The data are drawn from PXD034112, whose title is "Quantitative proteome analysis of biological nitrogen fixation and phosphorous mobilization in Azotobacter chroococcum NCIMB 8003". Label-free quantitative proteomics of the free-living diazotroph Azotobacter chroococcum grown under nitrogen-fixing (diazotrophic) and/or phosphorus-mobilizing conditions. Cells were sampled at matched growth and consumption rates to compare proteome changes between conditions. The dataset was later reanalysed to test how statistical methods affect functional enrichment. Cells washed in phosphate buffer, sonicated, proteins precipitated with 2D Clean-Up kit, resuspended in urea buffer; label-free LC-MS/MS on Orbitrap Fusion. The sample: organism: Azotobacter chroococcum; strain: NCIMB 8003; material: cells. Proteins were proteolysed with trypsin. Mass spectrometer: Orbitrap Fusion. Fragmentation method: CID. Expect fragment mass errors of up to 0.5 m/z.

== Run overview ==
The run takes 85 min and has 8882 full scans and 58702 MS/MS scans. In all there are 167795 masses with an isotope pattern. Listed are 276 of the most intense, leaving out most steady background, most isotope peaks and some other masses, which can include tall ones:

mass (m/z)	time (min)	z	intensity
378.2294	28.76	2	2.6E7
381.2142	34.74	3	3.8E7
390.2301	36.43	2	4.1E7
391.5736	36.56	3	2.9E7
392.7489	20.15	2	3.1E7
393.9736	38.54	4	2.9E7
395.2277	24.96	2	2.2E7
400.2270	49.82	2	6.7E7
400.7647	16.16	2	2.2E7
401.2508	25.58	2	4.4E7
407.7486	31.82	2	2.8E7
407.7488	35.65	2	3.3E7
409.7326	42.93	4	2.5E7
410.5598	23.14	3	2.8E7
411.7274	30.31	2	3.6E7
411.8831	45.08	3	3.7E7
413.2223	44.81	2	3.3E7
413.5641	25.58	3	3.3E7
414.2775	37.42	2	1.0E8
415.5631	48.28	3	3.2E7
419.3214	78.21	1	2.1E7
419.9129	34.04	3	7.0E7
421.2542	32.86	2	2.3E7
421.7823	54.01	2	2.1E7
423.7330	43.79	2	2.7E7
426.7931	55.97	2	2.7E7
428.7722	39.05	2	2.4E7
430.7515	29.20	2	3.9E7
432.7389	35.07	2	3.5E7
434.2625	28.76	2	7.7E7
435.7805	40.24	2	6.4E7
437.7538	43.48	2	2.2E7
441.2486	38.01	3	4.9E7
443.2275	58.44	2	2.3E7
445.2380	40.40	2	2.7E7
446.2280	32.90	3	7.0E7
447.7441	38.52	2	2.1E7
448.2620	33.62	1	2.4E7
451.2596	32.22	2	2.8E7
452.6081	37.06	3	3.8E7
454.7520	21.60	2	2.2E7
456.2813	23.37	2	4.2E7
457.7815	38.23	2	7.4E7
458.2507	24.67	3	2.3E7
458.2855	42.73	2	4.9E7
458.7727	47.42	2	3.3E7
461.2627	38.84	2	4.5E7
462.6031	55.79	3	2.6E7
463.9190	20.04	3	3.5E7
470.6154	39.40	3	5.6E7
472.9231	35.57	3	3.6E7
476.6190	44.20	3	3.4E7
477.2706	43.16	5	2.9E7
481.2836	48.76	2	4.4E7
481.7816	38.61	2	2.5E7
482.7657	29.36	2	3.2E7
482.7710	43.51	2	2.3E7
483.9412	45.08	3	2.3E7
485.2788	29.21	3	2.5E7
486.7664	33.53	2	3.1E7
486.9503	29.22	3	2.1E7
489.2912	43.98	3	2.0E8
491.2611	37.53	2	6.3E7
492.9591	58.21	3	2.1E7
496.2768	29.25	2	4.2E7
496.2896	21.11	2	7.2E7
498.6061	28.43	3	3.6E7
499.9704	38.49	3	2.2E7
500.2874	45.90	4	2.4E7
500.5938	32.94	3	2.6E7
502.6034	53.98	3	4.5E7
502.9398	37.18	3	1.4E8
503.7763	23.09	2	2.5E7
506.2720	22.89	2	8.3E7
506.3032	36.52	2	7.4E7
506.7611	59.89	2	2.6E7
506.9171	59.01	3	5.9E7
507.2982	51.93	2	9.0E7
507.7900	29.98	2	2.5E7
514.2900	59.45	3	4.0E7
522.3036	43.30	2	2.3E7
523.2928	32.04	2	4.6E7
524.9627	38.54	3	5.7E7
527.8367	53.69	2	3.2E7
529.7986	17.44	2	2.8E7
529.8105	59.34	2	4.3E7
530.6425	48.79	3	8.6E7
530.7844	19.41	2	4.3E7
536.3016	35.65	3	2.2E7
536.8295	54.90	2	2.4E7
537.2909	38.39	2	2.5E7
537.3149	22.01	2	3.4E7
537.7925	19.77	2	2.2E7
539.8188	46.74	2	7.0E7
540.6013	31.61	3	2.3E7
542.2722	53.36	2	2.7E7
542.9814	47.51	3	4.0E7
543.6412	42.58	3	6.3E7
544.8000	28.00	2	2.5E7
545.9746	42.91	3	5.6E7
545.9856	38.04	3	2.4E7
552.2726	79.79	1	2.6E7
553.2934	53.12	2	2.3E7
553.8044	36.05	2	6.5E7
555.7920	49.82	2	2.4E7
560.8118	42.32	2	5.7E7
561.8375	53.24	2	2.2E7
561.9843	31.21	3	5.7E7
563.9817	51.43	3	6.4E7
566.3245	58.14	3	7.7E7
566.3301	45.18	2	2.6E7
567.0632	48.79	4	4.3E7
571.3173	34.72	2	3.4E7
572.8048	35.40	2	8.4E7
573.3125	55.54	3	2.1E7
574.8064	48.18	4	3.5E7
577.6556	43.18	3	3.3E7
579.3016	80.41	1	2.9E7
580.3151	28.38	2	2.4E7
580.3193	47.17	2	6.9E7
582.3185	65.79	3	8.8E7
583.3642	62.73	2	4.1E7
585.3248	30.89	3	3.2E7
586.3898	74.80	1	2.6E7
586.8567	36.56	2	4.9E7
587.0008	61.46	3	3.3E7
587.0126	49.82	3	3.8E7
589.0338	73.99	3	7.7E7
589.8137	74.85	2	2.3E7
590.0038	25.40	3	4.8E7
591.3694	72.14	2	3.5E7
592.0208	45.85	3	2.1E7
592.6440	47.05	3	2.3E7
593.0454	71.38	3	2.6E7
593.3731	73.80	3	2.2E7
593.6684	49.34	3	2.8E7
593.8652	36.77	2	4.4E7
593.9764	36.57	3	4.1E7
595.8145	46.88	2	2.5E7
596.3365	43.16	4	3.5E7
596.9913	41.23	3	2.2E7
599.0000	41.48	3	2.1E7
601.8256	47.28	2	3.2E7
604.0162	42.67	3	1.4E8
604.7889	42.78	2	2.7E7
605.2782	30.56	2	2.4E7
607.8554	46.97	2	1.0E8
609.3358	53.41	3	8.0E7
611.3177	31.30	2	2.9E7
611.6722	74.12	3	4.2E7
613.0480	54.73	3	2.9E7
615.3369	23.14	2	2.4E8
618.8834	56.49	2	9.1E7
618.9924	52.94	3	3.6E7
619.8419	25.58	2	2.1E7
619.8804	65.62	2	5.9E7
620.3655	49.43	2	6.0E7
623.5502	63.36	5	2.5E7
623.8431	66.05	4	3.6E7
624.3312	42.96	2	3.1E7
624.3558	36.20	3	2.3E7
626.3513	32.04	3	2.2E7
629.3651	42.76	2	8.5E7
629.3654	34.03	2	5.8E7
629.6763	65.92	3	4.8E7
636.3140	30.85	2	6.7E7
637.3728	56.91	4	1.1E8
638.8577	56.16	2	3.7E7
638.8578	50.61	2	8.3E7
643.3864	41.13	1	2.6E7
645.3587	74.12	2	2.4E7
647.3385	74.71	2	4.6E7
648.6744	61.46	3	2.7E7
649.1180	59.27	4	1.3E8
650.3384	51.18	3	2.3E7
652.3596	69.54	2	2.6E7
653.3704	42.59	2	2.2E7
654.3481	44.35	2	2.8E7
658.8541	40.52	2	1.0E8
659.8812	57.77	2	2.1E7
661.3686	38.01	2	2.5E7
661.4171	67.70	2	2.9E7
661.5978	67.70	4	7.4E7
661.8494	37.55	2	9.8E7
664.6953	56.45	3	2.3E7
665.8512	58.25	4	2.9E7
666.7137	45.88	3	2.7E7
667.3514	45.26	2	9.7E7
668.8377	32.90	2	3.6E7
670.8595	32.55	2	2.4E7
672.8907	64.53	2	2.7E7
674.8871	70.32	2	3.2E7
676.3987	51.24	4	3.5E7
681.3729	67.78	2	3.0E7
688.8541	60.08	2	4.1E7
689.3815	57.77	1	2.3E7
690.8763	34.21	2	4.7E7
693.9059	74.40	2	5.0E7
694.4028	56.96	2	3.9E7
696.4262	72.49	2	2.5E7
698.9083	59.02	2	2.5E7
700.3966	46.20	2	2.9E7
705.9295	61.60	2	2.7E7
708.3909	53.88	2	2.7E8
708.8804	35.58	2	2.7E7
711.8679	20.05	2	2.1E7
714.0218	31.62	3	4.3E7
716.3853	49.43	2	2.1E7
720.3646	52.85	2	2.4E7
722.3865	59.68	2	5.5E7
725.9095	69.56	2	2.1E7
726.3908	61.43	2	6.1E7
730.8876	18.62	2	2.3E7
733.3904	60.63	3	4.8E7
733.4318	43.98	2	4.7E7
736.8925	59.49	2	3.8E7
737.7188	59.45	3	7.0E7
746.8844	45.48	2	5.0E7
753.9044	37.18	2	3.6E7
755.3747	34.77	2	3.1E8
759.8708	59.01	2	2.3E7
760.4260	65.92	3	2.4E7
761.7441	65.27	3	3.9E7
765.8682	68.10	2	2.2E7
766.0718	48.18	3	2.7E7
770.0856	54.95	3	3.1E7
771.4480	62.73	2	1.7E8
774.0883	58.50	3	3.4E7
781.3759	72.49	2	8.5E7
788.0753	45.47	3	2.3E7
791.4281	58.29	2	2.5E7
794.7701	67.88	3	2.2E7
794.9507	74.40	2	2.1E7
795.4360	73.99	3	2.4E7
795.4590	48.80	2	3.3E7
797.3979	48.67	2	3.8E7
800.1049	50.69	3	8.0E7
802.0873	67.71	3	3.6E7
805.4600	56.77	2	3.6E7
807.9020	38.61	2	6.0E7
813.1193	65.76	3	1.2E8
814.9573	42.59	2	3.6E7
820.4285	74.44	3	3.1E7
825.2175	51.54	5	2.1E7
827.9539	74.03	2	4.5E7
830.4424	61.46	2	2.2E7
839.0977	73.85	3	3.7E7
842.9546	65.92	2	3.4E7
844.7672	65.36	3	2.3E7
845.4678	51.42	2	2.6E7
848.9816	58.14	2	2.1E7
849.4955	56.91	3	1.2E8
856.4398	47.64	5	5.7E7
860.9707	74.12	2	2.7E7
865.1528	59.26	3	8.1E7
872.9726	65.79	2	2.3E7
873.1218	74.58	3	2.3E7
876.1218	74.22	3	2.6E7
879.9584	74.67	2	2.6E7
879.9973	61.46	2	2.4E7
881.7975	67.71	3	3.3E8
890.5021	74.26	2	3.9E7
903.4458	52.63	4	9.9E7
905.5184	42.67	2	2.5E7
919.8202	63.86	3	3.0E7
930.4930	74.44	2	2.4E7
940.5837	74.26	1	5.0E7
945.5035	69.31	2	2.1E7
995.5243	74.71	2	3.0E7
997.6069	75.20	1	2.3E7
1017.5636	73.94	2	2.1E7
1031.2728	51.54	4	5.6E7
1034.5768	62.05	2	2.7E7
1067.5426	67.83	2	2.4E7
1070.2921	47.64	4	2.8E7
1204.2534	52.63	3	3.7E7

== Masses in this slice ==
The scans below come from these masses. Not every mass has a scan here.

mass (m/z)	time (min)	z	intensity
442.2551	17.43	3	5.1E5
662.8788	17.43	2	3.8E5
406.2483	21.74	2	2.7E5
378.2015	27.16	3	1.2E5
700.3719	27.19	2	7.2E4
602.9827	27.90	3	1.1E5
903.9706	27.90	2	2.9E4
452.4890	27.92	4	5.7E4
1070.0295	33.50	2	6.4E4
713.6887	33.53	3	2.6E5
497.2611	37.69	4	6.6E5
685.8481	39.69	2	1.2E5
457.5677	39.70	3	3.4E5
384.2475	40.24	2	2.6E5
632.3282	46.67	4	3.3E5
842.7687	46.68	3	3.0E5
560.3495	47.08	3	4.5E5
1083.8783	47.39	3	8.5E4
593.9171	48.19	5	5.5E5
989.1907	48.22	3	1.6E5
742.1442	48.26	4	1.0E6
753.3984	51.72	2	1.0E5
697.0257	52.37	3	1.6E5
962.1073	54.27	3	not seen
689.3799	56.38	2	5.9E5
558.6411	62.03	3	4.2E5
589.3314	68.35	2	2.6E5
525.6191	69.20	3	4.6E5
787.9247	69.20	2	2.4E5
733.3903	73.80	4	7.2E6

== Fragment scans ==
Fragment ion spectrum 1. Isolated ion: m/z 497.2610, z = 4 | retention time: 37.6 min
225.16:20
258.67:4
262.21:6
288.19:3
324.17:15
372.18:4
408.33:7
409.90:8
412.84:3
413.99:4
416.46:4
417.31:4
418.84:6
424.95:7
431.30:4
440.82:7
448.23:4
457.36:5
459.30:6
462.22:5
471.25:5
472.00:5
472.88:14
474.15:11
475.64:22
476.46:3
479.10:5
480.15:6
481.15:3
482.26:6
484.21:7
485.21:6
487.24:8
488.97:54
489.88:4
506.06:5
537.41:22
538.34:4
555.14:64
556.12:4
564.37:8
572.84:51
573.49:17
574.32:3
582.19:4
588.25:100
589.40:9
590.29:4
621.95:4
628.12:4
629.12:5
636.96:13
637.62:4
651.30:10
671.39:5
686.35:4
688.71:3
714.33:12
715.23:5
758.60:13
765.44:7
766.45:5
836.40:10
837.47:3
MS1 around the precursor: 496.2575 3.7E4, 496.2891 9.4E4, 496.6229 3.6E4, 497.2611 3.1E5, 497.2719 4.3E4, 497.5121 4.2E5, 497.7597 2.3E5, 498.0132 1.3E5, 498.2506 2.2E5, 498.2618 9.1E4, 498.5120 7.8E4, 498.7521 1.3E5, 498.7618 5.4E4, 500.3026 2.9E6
Proposed sequence: SHVFGWKAEEAVENARR
Reliability: 0.99
What each peak is:
  588.25 y15(3+)
  555.14 y14(3+)
  572.84 y10(2+)
  537.41 y9(2+)
  225.16 b2
  324.17 b3
  472.88 y8(2+)
  636.96 y11(2+)
  758.60 y13(2+)
  714.33 b6
  487.24 y12(3+)
  715.23 b6 M+1
  471.25 b4

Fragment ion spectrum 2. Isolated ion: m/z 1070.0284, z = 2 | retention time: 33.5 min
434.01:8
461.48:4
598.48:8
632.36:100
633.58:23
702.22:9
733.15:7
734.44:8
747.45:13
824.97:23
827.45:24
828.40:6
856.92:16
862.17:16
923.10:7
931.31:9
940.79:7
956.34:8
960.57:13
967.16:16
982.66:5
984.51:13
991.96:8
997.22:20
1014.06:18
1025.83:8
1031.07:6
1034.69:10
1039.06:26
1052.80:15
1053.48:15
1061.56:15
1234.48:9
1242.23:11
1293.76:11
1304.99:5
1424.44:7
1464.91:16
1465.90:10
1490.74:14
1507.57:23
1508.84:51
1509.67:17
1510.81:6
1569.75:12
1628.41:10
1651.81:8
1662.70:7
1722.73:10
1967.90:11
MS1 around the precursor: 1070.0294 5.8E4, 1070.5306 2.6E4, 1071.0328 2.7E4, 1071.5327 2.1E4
Proposed sequence: TALRQEQPYYAADGSAQNR
Reliability: 0.90
What each peak is:
  632.36 y6
  827.45 b7
  862.17 b16(2+)
  1490.74 b13-17
  747.45 y7
  1569.75 y14
  1722.73 b16
  1651.81 b15
  828.40 b7 M+1

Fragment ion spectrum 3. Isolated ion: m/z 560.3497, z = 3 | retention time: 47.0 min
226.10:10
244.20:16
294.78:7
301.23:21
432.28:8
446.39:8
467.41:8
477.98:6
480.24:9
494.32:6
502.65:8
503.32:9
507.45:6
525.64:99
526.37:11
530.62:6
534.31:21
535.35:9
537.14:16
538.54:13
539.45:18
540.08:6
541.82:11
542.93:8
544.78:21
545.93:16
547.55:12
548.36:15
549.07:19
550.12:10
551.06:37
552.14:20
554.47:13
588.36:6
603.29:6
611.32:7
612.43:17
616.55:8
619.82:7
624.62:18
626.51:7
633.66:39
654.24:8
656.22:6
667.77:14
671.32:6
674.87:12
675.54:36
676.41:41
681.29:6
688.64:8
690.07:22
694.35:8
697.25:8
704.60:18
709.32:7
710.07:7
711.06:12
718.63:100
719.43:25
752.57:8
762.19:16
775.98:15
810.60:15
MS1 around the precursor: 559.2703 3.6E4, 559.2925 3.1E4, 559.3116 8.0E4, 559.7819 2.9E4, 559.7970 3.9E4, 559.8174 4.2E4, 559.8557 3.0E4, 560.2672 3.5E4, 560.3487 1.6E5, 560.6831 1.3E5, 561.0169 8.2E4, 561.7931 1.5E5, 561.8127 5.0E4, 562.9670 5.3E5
Proposed sequence: RFQRPLGLVPTIGPK
Reliability: 0.99
What each peak is:
  718.63 b13(2+)
  525.64 b9-18(2+)
  633.66 b11(2+)
  690.07 b12(2+)
  534.31 b9(2+)
  301.23 y3
  624.62 y12(2+) or b11-18(2+)
  612.43 y6
  244.20 y2
  762.19 y14(2+)
  554.47 precursor-18(3+)
  226.10 y2-18
  432.28 b3
  688.64 y13(2+)
  294.78 b4(2+)
  588.36 b4

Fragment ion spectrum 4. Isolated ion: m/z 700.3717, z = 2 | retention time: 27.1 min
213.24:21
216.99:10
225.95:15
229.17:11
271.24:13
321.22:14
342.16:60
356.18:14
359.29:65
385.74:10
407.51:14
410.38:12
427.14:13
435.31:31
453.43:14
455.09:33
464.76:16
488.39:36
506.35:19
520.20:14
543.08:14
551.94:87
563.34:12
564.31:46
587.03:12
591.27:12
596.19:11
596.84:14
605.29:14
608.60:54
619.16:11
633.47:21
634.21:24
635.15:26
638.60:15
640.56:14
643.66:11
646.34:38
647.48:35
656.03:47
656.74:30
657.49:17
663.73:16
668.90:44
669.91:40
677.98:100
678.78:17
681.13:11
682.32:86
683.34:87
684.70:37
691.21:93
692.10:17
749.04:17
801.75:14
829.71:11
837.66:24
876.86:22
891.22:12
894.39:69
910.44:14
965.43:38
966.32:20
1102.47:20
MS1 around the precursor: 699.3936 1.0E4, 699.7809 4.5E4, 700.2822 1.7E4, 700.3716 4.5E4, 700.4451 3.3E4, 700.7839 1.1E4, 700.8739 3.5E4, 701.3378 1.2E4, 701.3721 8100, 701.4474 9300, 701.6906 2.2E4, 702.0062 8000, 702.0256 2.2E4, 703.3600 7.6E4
Proposed sequence: none found

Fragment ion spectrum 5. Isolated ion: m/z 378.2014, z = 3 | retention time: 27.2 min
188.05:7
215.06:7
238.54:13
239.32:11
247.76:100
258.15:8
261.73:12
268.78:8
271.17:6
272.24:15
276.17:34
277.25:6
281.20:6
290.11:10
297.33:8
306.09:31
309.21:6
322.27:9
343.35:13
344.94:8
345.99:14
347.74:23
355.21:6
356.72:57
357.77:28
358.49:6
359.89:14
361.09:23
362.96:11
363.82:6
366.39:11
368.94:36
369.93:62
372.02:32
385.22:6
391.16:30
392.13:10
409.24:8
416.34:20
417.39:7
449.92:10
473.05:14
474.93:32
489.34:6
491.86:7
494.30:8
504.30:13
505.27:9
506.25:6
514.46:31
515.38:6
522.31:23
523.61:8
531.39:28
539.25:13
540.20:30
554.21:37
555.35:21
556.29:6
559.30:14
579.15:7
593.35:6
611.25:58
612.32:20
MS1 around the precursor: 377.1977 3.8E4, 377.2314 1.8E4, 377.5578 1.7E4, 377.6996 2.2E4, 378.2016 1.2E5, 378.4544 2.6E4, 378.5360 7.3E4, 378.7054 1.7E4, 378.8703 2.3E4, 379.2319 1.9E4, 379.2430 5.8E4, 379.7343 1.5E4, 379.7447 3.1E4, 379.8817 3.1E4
Proposed sequence: ALHSLGYRES
Reliability: 0.99
What each peak is:
  611.25 y5
  554.21 y4
  372.02 b7(2+)
  474.93 y8(2+)
  306.09 y5(2+)
  514.46 b9(2+)
  391.16 y3
  531.39 y9(2+)
  522.31 b5
  612.32 y5 M+1
  261.73 b5(2+)
  362.96 y6(2+) or b7-18(2+)
  392.13 y3 M+1
  449.92 b8(2+)
  290.11 b6(2+)
  322.27 b3
  409.24 b4
  579.15 b6

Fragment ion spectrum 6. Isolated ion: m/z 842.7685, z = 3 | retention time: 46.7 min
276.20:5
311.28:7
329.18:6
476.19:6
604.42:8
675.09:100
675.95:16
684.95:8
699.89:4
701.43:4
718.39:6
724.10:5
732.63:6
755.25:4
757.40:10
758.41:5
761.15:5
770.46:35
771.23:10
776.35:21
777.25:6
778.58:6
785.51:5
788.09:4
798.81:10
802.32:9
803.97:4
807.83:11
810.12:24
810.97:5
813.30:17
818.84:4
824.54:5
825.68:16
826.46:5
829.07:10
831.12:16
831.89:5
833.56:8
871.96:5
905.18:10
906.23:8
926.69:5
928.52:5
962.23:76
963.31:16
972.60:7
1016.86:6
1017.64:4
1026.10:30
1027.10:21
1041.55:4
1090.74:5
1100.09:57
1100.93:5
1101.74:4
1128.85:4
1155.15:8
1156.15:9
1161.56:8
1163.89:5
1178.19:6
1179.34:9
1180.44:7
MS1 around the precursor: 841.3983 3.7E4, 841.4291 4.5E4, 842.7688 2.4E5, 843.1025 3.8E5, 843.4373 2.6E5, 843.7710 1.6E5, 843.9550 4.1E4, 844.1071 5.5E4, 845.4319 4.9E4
Proposed sequence: VTQFKNEESDGYRAVQITVGER
Reliability: 0.99
What each peak is:
  675.09 y12(2+)
  962.23 y17(2+)
  1026.10 y18(2+)
  810.12 y21(3+)
  776.35 y14(2+) or y20(3+)
  813.30 b14(2+)
  905.18 y16(2+)
  802.32 y7
  604.42 b5
  1161.56 b10-17
  972.60 y9
  476.19 b4
  329.18 b3
  718.39 b6
  732.63 y13(2+)
  699.89 b12(2+)
  701.43 b6-17
  1128.85 y10

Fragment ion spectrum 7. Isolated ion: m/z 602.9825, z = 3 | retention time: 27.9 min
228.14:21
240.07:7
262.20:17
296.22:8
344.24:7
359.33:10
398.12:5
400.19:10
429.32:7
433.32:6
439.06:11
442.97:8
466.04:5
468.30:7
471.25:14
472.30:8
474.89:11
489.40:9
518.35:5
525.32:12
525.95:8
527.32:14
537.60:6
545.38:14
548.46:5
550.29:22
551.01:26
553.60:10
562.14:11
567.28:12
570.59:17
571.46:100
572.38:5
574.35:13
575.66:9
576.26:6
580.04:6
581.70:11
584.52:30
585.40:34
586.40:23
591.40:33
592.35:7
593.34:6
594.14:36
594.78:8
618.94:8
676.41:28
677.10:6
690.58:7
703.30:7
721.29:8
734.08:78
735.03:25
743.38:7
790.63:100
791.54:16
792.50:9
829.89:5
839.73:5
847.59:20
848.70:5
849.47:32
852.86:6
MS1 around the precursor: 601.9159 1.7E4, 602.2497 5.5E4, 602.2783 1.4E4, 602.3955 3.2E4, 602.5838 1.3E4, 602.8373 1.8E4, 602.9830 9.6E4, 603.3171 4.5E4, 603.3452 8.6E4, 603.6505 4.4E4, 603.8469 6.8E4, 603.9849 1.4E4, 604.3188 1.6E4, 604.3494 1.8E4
Proposed sequence: LNIDDNQETPAKHGVR
Reliability: 0.99
What each peak is:
  790.63 y14(2+)
  734.08 y13(2+)
  676.41 y12(2+)
  228.14 b2
  847.59 y15(2+)
  562.14 y10(2+) or b10-18(2+)
  618.94 y11(2+)
  468.30 y4
  433.32 y8(2+)

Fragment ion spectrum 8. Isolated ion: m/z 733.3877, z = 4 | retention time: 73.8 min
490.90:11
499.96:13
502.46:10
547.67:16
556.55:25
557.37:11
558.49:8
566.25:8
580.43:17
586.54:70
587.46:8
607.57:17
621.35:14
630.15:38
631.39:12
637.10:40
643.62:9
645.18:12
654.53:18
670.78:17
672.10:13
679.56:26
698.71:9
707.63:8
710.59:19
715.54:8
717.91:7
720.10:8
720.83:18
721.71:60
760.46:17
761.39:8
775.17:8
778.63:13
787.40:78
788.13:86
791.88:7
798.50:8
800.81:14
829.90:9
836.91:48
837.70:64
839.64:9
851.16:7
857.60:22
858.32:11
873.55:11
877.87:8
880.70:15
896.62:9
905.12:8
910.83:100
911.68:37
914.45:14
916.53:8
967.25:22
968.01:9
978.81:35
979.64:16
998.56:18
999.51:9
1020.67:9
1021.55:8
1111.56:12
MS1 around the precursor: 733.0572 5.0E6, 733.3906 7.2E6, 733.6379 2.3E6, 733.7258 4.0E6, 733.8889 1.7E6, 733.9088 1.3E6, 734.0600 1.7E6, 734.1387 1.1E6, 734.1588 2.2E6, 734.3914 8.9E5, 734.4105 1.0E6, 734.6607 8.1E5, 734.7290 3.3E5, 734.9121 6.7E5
Proposed sequence: SLVKEPNTELFVDWTPYLGHAWTAR
Reliability: 0.99
What each peak is:
  910.83 y15(2+)
  787.40 y13(2+)
  586.54 y10(2+)
  836.91 y14(2+)
  637.10 y11(2+)
  630.15 b11(2+)
  679.56 b12(2+)
  556.55 b10(2+)
  967.25 y16(2+)
  654.53 b6
  998.56 b9
  880.70 b15(2+)
  499.96 b9(2+)
  1111.56 b10
  999.51 b9 M+1
  798.50 y7

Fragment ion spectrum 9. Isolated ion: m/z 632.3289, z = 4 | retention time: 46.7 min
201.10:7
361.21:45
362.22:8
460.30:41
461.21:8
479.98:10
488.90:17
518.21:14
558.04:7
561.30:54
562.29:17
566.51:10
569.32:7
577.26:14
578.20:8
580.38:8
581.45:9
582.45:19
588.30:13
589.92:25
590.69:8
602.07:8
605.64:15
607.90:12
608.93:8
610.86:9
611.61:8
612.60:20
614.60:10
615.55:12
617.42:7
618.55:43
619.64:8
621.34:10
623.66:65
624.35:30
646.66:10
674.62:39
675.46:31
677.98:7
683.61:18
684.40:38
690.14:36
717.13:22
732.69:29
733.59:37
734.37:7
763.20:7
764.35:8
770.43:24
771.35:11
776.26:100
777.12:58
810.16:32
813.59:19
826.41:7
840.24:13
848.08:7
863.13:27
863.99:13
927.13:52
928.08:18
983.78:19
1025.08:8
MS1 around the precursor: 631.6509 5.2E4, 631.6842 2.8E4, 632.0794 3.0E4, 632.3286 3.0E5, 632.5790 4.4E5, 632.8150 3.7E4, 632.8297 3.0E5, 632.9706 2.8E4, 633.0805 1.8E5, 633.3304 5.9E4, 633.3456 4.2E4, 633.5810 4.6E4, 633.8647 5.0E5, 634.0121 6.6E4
Same neutral mass as scan 6, in a different charge state and at about the same time. Shared peaks include scan 6's b14(2+), y13(2+) and y21(3+).
Proposed sequence: VTQFKNEESDGYRAVQITVGER
Reliability: 0.99
What each peak is:
  776.26 y14(2+) or y20(3+)
  561.30 y5
  927.13 b16(2+)
  361.21 y3
  618.55 b11(2+) or b16(3+)
  460.30 y4
  674.62 y6 or y12(2+)
  684.40 y18(3+)
  733.59 y19(3+)
  810.16 y21(3+)
  732.69 y13(2+)
  863.13 b15(2+)
  589.92 b10(2+)
  813.59 b14(2+)
  983.78 b17(2+)
  488.90 b8(2+) or y13(3+)
  562.29 y5 M+1
  646.66 y11(2+)
  362.22 y3 M+1
  461.21 y4 M+1
  1025.08 b18-18(2+)
  201.10 b2

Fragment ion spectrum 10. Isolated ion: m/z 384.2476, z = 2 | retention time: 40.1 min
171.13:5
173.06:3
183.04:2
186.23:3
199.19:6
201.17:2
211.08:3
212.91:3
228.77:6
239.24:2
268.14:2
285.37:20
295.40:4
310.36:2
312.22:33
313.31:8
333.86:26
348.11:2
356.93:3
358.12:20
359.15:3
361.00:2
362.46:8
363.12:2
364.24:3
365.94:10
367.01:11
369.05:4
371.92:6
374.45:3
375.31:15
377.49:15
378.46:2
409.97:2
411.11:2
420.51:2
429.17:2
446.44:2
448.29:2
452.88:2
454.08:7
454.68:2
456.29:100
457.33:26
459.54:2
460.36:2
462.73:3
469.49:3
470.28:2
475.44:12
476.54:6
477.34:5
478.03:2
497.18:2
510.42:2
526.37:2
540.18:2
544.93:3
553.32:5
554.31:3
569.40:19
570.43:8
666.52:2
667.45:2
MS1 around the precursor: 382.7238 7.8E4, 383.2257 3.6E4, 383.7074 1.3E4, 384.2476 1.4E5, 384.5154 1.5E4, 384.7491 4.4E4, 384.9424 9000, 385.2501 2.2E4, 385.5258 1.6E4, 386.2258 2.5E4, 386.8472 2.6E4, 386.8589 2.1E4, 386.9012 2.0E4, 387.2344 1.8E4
Proposed sequence: TPIPALR
Reliability: 0.90
What each peak is:
  456.29 y4
  312.22 b3
  457.33 y4 M+1
  333.86 y6(2+)
  285.37 y5(2+)
  569.40 y5
  375.31 precursor-18(2+)
  570.43 y5 M+1
  199.19 b2
  171.13 a2
  666.52 y6

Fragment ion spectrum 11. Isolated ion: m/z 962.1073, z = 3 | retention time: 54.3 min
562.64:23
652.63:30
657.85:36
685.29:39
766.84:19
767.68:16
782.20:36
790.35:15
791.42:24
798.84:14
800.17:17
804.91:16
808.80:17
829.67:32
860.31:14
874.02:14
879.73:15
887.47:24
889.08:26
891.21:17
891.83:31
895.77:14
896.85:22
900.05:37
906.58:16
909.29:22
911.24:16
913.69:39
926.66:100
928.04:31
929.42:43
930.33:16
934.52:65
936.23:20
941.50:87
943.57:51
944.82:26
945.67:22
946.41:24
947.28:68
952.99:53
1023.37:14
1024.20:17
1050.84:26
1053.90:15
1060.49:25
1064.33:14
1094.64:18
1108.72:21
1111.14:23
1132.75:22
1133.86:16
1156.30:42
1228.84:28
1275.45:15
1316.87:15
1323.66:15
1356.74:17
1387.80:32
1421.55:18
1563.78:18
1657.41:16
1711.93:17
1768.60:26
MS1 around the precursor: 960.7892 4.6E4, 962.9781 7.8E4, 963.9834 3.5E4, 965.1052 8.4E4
Proposed sequence: no reliable match

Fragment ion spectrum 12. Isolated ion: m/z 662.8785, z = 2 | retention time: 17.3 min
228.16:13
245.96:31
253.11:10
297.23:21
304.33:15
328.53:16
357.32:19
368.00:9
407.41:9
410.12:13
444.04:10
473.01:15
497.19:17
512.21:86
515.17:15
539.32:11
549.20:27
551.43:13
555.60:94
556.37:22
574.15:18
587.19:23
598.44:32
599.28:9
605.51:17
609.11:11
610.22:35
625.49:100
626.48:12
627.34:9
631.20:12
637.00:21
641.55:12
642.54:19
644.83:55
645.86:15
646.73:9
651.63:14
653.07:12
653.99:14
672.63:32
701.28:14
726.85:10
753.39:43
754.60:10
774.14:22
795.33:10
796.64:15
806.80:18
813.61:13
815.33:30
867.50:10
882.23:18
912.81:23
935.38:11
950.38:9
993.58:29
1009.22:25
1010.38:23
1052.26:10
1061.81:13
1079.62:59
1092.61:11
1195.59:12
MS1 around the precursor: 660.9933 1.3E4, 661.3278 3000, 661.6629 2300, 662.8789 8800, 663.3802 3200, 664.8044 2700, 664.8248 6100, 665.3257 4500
Proposed sequence: SKVQEKLHEAR
Reliability: 0.99
What each peak is:
  625.49 y5
  555.60 y9(2+)
  512.21 y4
  1079.62 b9
  753.39 y6
  245.96 y2
  297.23 b3-18
  653.99 precursor-18(2+)
  813.61 b7
  228.16 y2-18
  626.48 y5 M+1
  950.38 b8

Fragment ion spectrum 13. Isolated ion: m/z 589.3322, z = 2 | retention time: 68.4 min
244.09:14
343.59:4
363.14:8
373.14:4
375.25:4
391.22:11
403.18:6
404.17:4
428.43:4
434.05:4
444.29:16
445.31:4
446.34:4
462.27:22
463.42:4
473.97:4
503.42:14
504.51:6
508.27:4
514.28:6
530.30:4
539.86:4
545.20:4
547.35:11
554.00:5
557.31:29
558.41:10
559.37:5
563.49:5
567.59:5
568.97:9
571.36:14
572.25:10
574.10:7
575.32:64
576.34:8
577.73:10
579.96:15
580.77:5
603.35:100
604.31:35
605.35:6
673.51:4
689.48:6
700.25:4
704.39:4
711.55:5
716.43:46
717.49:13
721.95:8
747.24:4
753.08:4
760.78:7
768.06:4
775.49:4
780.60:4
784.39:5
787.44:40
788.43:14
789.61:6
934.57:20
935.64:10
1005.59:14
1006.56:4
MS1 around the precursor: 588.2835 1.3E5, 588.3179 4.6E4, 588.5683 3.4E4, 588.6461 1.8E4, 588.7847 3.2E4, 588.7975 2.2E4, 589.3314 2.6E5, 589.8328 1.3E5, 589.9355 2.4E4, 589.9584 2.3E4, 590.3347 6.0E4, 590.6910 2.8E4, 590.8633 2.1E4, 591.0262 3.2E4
Proposed sequence: TAAFALPMLSR
Reliability: 0.99
What each peak is:
  603.35 y5
  575.32 b6
  716.43 y6
  787.44 y7
  604.31 y5 M+1
  557.31 b6-18
  462.27 b5
  934.57 y8
  444.29 b5-18
  503.42 y9(2+)
  244.09 b3
  788.43 y7 M+1
  1005.59 y9
  717.49 y6 M+1
  547.35 a6
  391.22 b4
  558.41 b6-18 M+1
  935.64 y8 M+1
  576.34 b6 M+1
  363.14 a4
  775.49 a8
  1006.56 y9 M+1
  445.31 b5-18 M+1
  463.42 b5 M+1
  375.25 y3
  373.14 b4-18

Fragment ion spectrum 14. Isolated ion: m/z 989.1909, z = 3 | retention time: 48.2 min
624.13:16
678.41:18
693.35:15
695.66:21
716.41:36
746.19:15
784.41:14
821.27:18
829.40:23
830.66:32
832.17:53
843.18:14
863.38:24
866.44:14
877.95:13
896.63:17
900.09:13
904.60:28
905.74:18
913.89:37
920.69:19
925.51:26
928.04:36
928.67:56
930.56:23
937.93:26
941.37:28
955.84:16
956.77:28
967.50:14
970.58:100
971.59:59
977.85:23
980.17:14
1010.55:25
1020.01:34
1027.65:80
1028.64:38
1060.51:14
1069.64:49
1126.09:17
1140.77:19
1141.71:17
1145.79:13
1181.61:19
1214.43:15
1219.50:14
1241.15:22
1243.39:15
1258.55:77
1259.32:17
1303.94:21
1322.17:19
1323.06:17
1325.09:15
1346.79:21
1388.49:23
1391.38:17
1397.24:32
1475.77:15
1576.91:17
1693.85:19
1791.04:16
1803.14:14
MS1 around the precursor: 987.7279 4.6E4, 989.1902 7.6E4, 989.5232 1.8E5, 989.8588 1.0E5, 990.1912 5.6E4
Proposed sequence: GKHKPEYTPHVDTGDYIVVINAEQVR
Reliability: 0.99
What each peak is:
  1027.65 y9
  1258.55 y22(2+)
  928.67 y8
  832.17 b15(2+)
  1028.64 y9 M+1
  913.89 b16(2+)
  716.41 y6
  941.37 b8
  904.60 b16-18(2+)
  829.40 y7
  1346.79 b24(2+)
  695.66 b12(2+)
  1303.94 y11
  1140.77 y10
  1322.17 y23(2+)
  1576.91 y14
  1141.71 y10 M+1
  1791.04 y16
  746.19 b13(2+)
  1475.77 y13

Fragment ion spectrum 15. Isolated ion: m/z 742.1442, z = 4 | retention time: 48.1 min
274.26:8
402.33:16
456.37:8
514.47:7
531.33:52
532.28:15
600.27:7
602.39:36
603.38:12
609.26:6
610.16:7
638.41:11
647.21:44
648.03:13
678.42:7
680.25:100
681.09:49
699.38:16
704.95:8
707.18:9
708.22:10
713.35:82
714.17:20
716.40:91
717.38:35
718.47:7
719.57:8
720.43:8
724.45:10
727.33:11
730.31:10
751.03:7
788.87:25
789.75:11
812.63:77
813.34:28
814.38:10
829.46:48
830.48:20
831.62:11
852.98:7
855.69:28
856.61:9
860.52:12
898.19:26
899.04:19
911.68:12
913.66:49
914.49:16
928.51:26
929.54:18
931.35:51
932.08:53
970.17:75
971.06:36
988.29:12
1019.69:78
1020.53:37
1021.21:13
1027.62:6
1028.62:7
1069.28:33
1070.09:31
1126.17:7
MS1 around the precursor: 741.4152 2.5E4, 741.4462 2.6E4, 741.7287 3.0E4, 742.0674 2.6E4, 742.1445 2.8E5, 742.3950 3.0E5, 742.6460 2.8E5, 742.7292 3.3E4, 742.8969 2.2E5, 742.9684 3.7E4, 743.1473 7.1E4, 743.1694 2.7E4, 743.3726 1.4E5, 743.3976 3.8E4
Same neutral mass as scan 14, at another charge and at about the same time. The peaks in common include that scan's b16(2+), y6, y7, y8 and y9.
Proposed sequence: GKHKPEYTPHVDTGDYIVVINAEQVR
Reliability: 0.90
What each peak is:
  680.25 b18(3+)
  716.40 y6
  713.35 b19(3+)
  1019.69 b18(2+)
  812.63 b22(3+)
  970.17 b17(2+)
  531.33 y4
  931.35 b25(3+)
  913.66 b16(2+)
  829.46 y7
  647.21 b17(3+)
  602.39 y5
  717.38 y6 M+1
  1069.28 b19(2+)
  855.69 b23(3+)
  898.19 b24(3+)
  928.51 y8
  788.87 y14(2+) or b21(3+)
  830.48 y7 M+1
  929.54 y8 M+1
  699.38 y6-17
  402.33 y3
  532.28 y4 M+1
  603.38 y5 M+1
  274.26 y2
  514.47 y9(2+)
  1027.62 y9

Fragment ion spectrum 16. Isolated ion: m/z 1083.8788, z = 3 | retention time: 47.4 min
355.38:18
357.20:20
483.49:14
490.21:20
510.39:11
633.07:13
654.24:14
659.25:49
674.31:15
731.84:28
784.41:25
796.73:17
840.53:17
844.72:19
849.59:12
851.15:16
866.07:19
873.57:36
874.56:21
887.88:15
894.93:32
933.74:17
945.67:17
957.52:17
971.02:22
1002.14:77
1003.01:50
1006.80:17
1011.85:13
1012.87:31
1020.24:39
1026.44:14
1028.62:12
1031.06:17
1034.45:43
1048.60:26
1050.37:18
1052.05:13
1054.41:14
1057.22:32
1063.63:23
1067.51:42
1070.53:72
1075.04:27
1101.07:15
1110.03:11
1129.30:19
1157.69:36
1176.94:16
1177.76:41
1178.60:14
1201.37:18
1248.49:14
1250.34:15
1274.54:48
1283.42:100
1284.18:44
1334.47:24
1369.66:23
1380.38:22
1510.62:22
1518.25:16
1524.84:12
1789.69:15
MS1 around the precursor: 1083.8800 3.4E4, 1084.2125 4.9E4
Proposed sequence: not identified

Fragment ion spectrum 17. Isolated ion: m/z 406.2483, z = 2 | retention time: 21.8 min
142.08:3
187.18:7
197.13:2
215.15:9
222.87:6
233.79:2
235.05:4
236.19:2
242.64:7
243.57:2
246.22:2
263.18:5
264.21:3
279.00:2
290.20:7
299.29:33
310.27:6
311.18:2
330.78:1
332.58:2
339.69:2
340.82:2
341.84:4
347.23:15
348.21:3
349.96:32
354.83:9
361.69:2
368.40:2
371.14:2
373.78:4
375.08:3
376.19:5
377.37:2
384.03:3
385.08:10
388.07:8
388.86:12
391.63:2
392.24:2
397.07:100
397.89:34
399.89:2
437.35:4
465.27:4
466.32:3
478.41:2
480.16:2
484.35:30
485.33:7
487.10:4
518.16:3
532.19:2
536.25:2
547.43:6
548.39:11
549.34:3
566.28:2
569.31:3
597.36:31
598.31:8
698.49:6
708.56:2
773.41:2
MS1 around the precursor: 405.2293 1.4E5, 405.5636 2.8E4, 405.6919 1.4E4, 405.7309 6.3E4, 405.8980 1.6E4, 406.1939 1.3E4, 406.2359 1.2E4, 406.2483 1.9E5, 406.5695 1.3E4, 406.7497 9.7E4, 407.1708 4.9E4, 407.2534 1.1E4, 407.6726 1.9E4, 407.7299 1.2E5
Proposed sequence: ITIHTAR
Reliability: 0.75
Alternatives: other (confidence 0.25)
What each peak is:
  397.07 precursor-18(2+)
  299.29 y5(2+)
  349.96 y6(2+)
  597.36 y5
  484.35 y4
  347.23 y3
  548.39 b5-18
  215.15 b2
  598.31 y5 M+1
  485.33 y4 M+1
  187.18 a2
  242.64 y4(2+)
  310.27 b3-18
  698.49 y6
  465.27 b4
  437.35 a4
  549.34 b5-18 M+1
  566.28 b5
  246.22 y2

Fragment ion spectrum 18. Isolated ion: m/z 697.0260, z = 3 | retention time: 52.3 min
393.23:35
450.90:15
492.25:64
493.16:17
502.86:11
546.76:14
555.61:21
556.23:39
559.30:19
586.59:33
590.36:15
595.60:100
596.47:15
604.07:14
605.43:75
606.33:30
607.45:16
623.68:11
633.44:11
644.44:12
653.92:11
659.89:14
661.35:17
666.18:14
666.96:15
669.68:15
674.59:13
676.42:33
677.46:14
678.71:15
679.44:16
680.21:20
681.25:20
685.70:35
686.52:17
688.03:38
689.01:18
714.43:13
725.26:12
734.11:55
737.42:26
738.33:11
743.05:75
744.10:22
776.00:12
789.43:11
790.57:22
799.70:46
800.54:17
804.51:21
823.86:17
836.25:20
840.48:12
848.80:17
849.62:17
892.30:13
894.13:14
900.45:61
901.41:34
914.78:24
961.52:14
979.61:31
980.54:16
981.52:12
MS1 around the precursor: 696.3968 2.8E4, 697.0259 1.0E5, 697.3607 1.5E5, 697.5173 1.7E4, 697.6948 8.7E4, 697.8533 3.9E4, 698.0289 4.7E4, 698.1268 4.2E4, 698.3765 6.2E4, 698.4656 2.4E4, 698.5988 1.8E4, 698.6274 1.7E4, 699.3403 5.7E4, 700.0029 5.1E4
Proposed sequence: DSQLNRGEPISDTAIVMSR
Reliability: 0.99
What each peak is:
  595.60 y11(2+)
  605.43 y5
  743.05 b14(2+)
  492.25 y4
  900.45 b8
  799.70 b15(2+)
  556.23 b10(2+)
  393.23 y3
  901.41 b8 M+1
  676.42 y6
  979.61 y9
  606.33 y5 M+1
  914.78 b17(2+)
  493.16 y4 M+1
  980.54 y9 M+1
  450.90 b8(2+)
  677.46 y6 M+1
  659.89 y12(2+)
  546.76 y10(2+) or b10-18(2+)
  714.43 b6

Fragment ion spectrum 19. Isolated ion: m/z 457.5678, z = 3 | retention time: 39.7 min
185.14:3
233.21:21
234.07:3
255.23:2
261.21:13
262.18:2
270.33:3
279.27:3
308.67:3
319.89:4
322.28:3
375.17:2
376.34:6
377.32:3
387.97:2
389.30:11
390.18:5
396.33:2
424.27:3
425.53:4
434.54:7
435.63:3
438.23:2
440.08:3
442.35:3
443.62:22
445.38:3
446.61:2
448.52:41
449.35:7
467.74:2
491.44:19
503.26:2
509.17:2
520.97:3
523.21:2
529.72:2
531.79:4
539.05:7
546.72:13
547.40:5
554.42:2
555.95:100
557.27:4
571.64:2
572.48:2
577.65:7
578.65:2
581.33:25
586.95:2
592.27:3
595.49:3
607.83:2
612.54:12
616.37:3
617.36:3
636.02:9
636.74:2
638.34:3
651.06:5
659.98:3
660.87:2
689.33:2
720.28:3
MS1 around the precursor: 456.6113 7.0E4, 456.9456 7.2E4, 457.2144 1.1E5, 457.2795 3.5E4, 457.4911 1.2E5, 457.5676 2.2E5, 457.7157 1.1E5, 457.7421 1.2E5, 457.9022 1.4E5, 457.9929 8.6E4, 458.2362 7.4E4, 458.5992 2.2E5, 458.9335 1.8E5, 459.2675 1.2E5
Proposed sequence: FLELDHPASGER
Reliability: 0.99
What each peak is:
  555.95 y10(2+)
  448.52 y4
  233.21 a2
  491.44 y9(2+)
  546.72 y10-18(2+)
  261.21 b2
  612.54 y11(2+)
  449.35 y4 M+1
  616.37 y6
  503.26 b4

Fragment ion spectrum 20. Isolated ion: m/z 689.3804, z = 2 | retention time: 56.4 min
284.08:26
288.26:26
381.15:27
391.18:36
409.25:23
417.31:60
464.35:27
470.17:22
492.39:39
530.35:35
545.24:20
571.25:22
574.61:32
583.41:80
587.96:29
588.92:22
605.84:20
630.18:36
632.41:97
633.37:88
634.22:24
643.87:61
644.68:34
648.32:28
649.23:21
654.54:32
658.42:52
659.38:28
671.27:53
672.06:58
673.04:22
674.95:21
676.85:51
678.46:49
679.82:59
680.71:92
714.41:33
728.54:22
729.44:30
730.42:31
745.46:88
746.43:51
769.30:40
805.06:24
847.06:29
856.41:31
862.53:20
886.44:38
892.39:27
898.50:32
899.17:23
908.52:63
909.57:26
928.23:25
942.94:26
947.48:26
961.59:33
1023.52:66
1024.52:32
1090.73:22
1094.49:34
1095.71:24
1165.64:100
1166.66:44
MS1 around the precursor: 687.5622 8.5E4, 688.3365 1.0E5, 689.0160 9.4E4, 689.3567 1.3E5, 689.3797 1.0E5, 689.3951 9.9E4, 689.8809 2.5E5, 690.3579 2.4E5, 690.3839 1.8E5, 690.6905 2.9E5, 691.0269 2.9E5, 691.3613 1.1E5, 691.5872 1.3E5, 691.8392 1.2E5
Proposed sequence: LVAADYSQIELR
Reliability: 0.99
What each peak is:
  1165.64 y10
  680.71 precursor-18(2+)
  745.46 y6
  583.41 y10(2+)
  1023.52 y8
  908.52 y7
  417.31 y3
  658.42 y5
  746.43 y6 M+1
  1166.66 y10 M+1
  530.35 y4
  1094.49 y9
  961.59 b9
  1024.52 y8 M+1
  659.38 y5 M+1
  284.08 b3
  288.26 y2
  909.57 y7 M+1
  470.17 b5

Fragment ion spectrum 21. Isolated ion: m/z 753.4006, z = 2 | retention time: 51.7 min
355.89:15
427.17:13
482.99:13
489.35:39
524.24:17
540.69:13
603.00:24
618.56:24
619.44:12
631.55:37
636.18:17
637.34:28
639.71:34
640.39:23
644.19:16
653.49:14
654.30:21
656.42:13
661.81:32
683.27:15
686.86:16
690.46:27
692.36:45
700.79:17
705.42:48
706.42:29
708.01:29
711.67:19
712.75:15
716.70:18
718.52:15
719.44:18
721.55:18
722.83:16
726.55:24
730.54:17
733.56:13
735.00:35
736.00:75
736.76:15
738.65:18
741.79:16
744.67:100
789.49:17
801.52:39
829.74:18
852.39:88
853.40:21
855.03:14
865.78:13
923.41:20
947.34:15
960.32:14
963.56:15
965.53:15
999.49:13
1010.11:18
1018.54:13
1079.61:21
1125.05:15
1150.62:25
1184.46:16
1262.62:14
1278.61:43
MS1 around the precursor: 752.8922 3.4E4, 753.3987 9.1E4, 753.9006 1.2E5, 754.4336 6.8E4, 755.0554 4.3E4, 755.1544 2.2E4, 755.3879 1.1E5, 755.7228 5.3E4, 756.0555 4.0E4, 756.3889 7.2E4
Proposed sequence: VQQANLFSENLSR
Reliability: 0.99
What each peak is:
  744.67 precursor-18(2+)
  852.39 y7
  705.42 y6
  1278.61 y11
  489.35 y4
  801.52 b7
  639.71 y11(2+)
  706.42 y6 M+1
  637.34 b6-17
  1150.62 y10
  654.30 b6
  853.40 y7 M+1
  1079.61 y9
  524.24 b5-17
  965.53 y8
  999.49 b9-18
  427.17 b4 or y7(2+)

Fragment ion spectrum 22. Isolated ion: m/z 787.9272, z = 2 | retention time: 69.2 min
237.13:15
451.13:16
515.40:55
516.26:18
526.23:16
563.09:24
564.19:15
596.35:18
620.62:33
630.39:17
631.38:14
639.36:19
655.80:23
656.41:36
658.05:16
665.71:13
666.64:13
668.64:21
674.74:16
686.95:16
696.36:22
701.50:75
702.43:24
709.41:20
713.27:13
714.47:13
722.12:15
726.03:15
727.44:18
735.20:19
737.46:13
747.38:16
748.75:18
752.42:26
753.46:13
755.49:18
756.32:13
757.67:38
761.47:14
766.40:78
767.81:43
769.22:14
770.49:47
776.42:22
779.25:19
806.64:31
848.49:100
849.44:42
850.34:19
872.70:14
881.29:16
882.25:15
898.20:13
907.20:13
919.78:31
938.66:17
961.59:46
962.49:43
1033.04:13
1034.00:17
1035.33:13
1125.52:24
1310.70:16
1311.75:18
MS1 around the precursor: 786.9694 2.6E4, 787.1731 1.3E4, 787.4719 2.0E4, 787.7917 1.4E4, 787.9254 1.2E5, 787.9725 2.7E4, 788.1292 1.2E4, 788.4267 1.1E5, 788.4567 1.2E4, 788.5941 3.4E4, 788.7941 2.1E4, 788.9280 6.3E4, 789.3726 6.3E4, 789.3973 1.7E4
Proposed sequence: TYADYLFADLKVR
Reliability: 0.99
What each peak is:
  848.49 y7
  701.50 y6
  515.40 y4
  961.59 y8
  849.44 y7 M+1
  620.62 y10(2+)
  702.43 y6 M+1
  563.09 y9(2+)
  655.80 y11(2+)
  709.41 b6-18
  779.25 precursor-18(2+)
  727.44 b6
  516.26 y4 M+1
  596.35 b5-18
  630.39 y5
  451.13 b4
  1310.70 y11
  237.13 a2
  737.46 y12(2+)

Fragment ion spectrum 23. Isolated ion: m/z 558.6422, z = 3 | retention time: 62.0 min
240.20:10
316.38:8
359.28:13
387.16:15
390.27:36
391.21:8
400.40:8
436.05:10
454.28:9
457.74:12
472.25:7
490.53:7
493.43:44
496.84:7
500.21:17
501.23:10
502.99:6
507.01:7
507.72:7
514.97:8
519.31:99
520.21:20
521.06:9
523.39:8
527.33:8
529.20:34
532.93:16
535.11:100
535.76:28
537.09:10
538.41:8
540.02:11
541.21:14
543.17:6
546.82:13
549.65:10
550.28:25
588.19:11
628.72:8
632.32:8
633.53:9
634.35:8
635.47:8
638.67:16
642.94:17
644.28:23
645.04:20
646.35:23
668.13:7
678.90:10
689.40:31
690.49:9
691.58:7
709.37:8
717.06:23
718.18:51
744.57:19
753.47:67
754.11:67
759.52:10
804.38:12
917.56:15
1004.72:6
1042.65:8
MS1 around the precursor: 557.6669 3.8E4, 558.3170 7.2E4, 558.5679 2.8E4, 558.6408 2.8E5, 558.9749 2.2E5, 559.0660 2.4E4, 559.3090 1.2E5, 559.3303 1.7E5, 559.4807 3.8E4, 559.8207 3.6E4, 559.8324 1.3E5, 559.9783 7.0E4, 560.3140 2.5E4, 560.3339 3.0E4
Proposed sequence: APAFLKELDGLETNR
Reliability: 0.99
What each peak is:
  535.11 y14(3+)
  519.31 y4
  753.47 y13(2+)
  718.18 y12(2+)
  493.43 b9(2+)
  390.27 y3
  689.40 y6
  644.28 y11(2+)
  520.21 y4 M+1
  744.57 y13-18(2+)
  500.21 b5
  642.94 b12(2+)
  387.16 b4
  917.56 y8
  359.28 a4
  804.38 y7
  588.19 y10(2+)
  436.05 b8(2+)
  240.20 b3
  690.49 y6 M+1
  391.21 y3 M+1
  1042.65 b10
  514.97 y9-18(2+)
  632.32 y5
  502.99 y13(3+)

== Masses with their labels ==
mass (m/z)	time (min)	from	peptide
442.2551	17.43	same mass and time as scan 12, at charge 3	SKVQEKLHEAR
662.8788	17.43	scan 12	SKVQEKLHEAR
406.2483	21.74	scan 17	ITIHTAR (uncertain)
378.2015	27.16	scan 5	ALHSLGYRES
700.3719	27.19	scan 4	unknown
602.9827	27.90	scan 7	LNIDDNQETPAKHGVR
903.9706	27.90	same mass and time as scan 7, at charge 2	LNIDDNQETPAKHGVR
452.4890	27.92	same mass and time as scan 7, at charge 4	LNIDDNQETPAKHGVR
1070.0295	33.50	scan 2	TALRQEQPYYAADGSAQNR
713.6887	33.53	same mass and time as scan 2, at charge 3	TALRQEQPYYAADGSAQNR
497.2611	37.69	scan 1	SHVFGWKAEEAVENARR
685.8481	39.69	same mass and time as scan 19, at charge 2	FLELDHPASGER
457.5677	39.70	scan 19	FLELDHPASGER
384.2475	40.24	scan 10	TPIPALR
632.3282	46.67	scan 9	VTQFKNEESDGYRAVQITVGER
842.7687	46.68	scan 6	VTQFKNEESDGYRAVQITVGER
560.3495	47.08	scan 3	RFQRPLGLVPTIGPK
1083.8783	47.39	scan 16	unknown
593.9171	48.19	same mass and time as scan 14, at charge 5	GKHKPEYTPHVDTGDYIVVINAEQVR
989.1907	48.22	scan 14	GKHKPEYTPHVDTGDYIVVINAEQVR
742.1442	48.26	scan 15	GKHKPEYTPHVDTGDYIVVINAEQVR
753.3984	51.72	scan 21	VQQANLFSENLSR
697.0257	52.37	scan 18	DSQLNRGEPISDTAIVMSR
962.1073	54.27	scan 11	unknown
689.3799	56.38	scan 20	LVAADYSQIELR
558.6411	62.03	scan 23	APAFLKELDGLETNR
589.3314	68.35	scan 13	TAAFALPMLSR
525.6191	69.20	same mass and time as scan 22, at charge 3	TYADYLFADLKVR
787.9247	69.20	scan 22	TYADYLFADLKVR
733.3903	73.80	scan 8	SLVKEPNTELFVDWTPYLGHAWTAR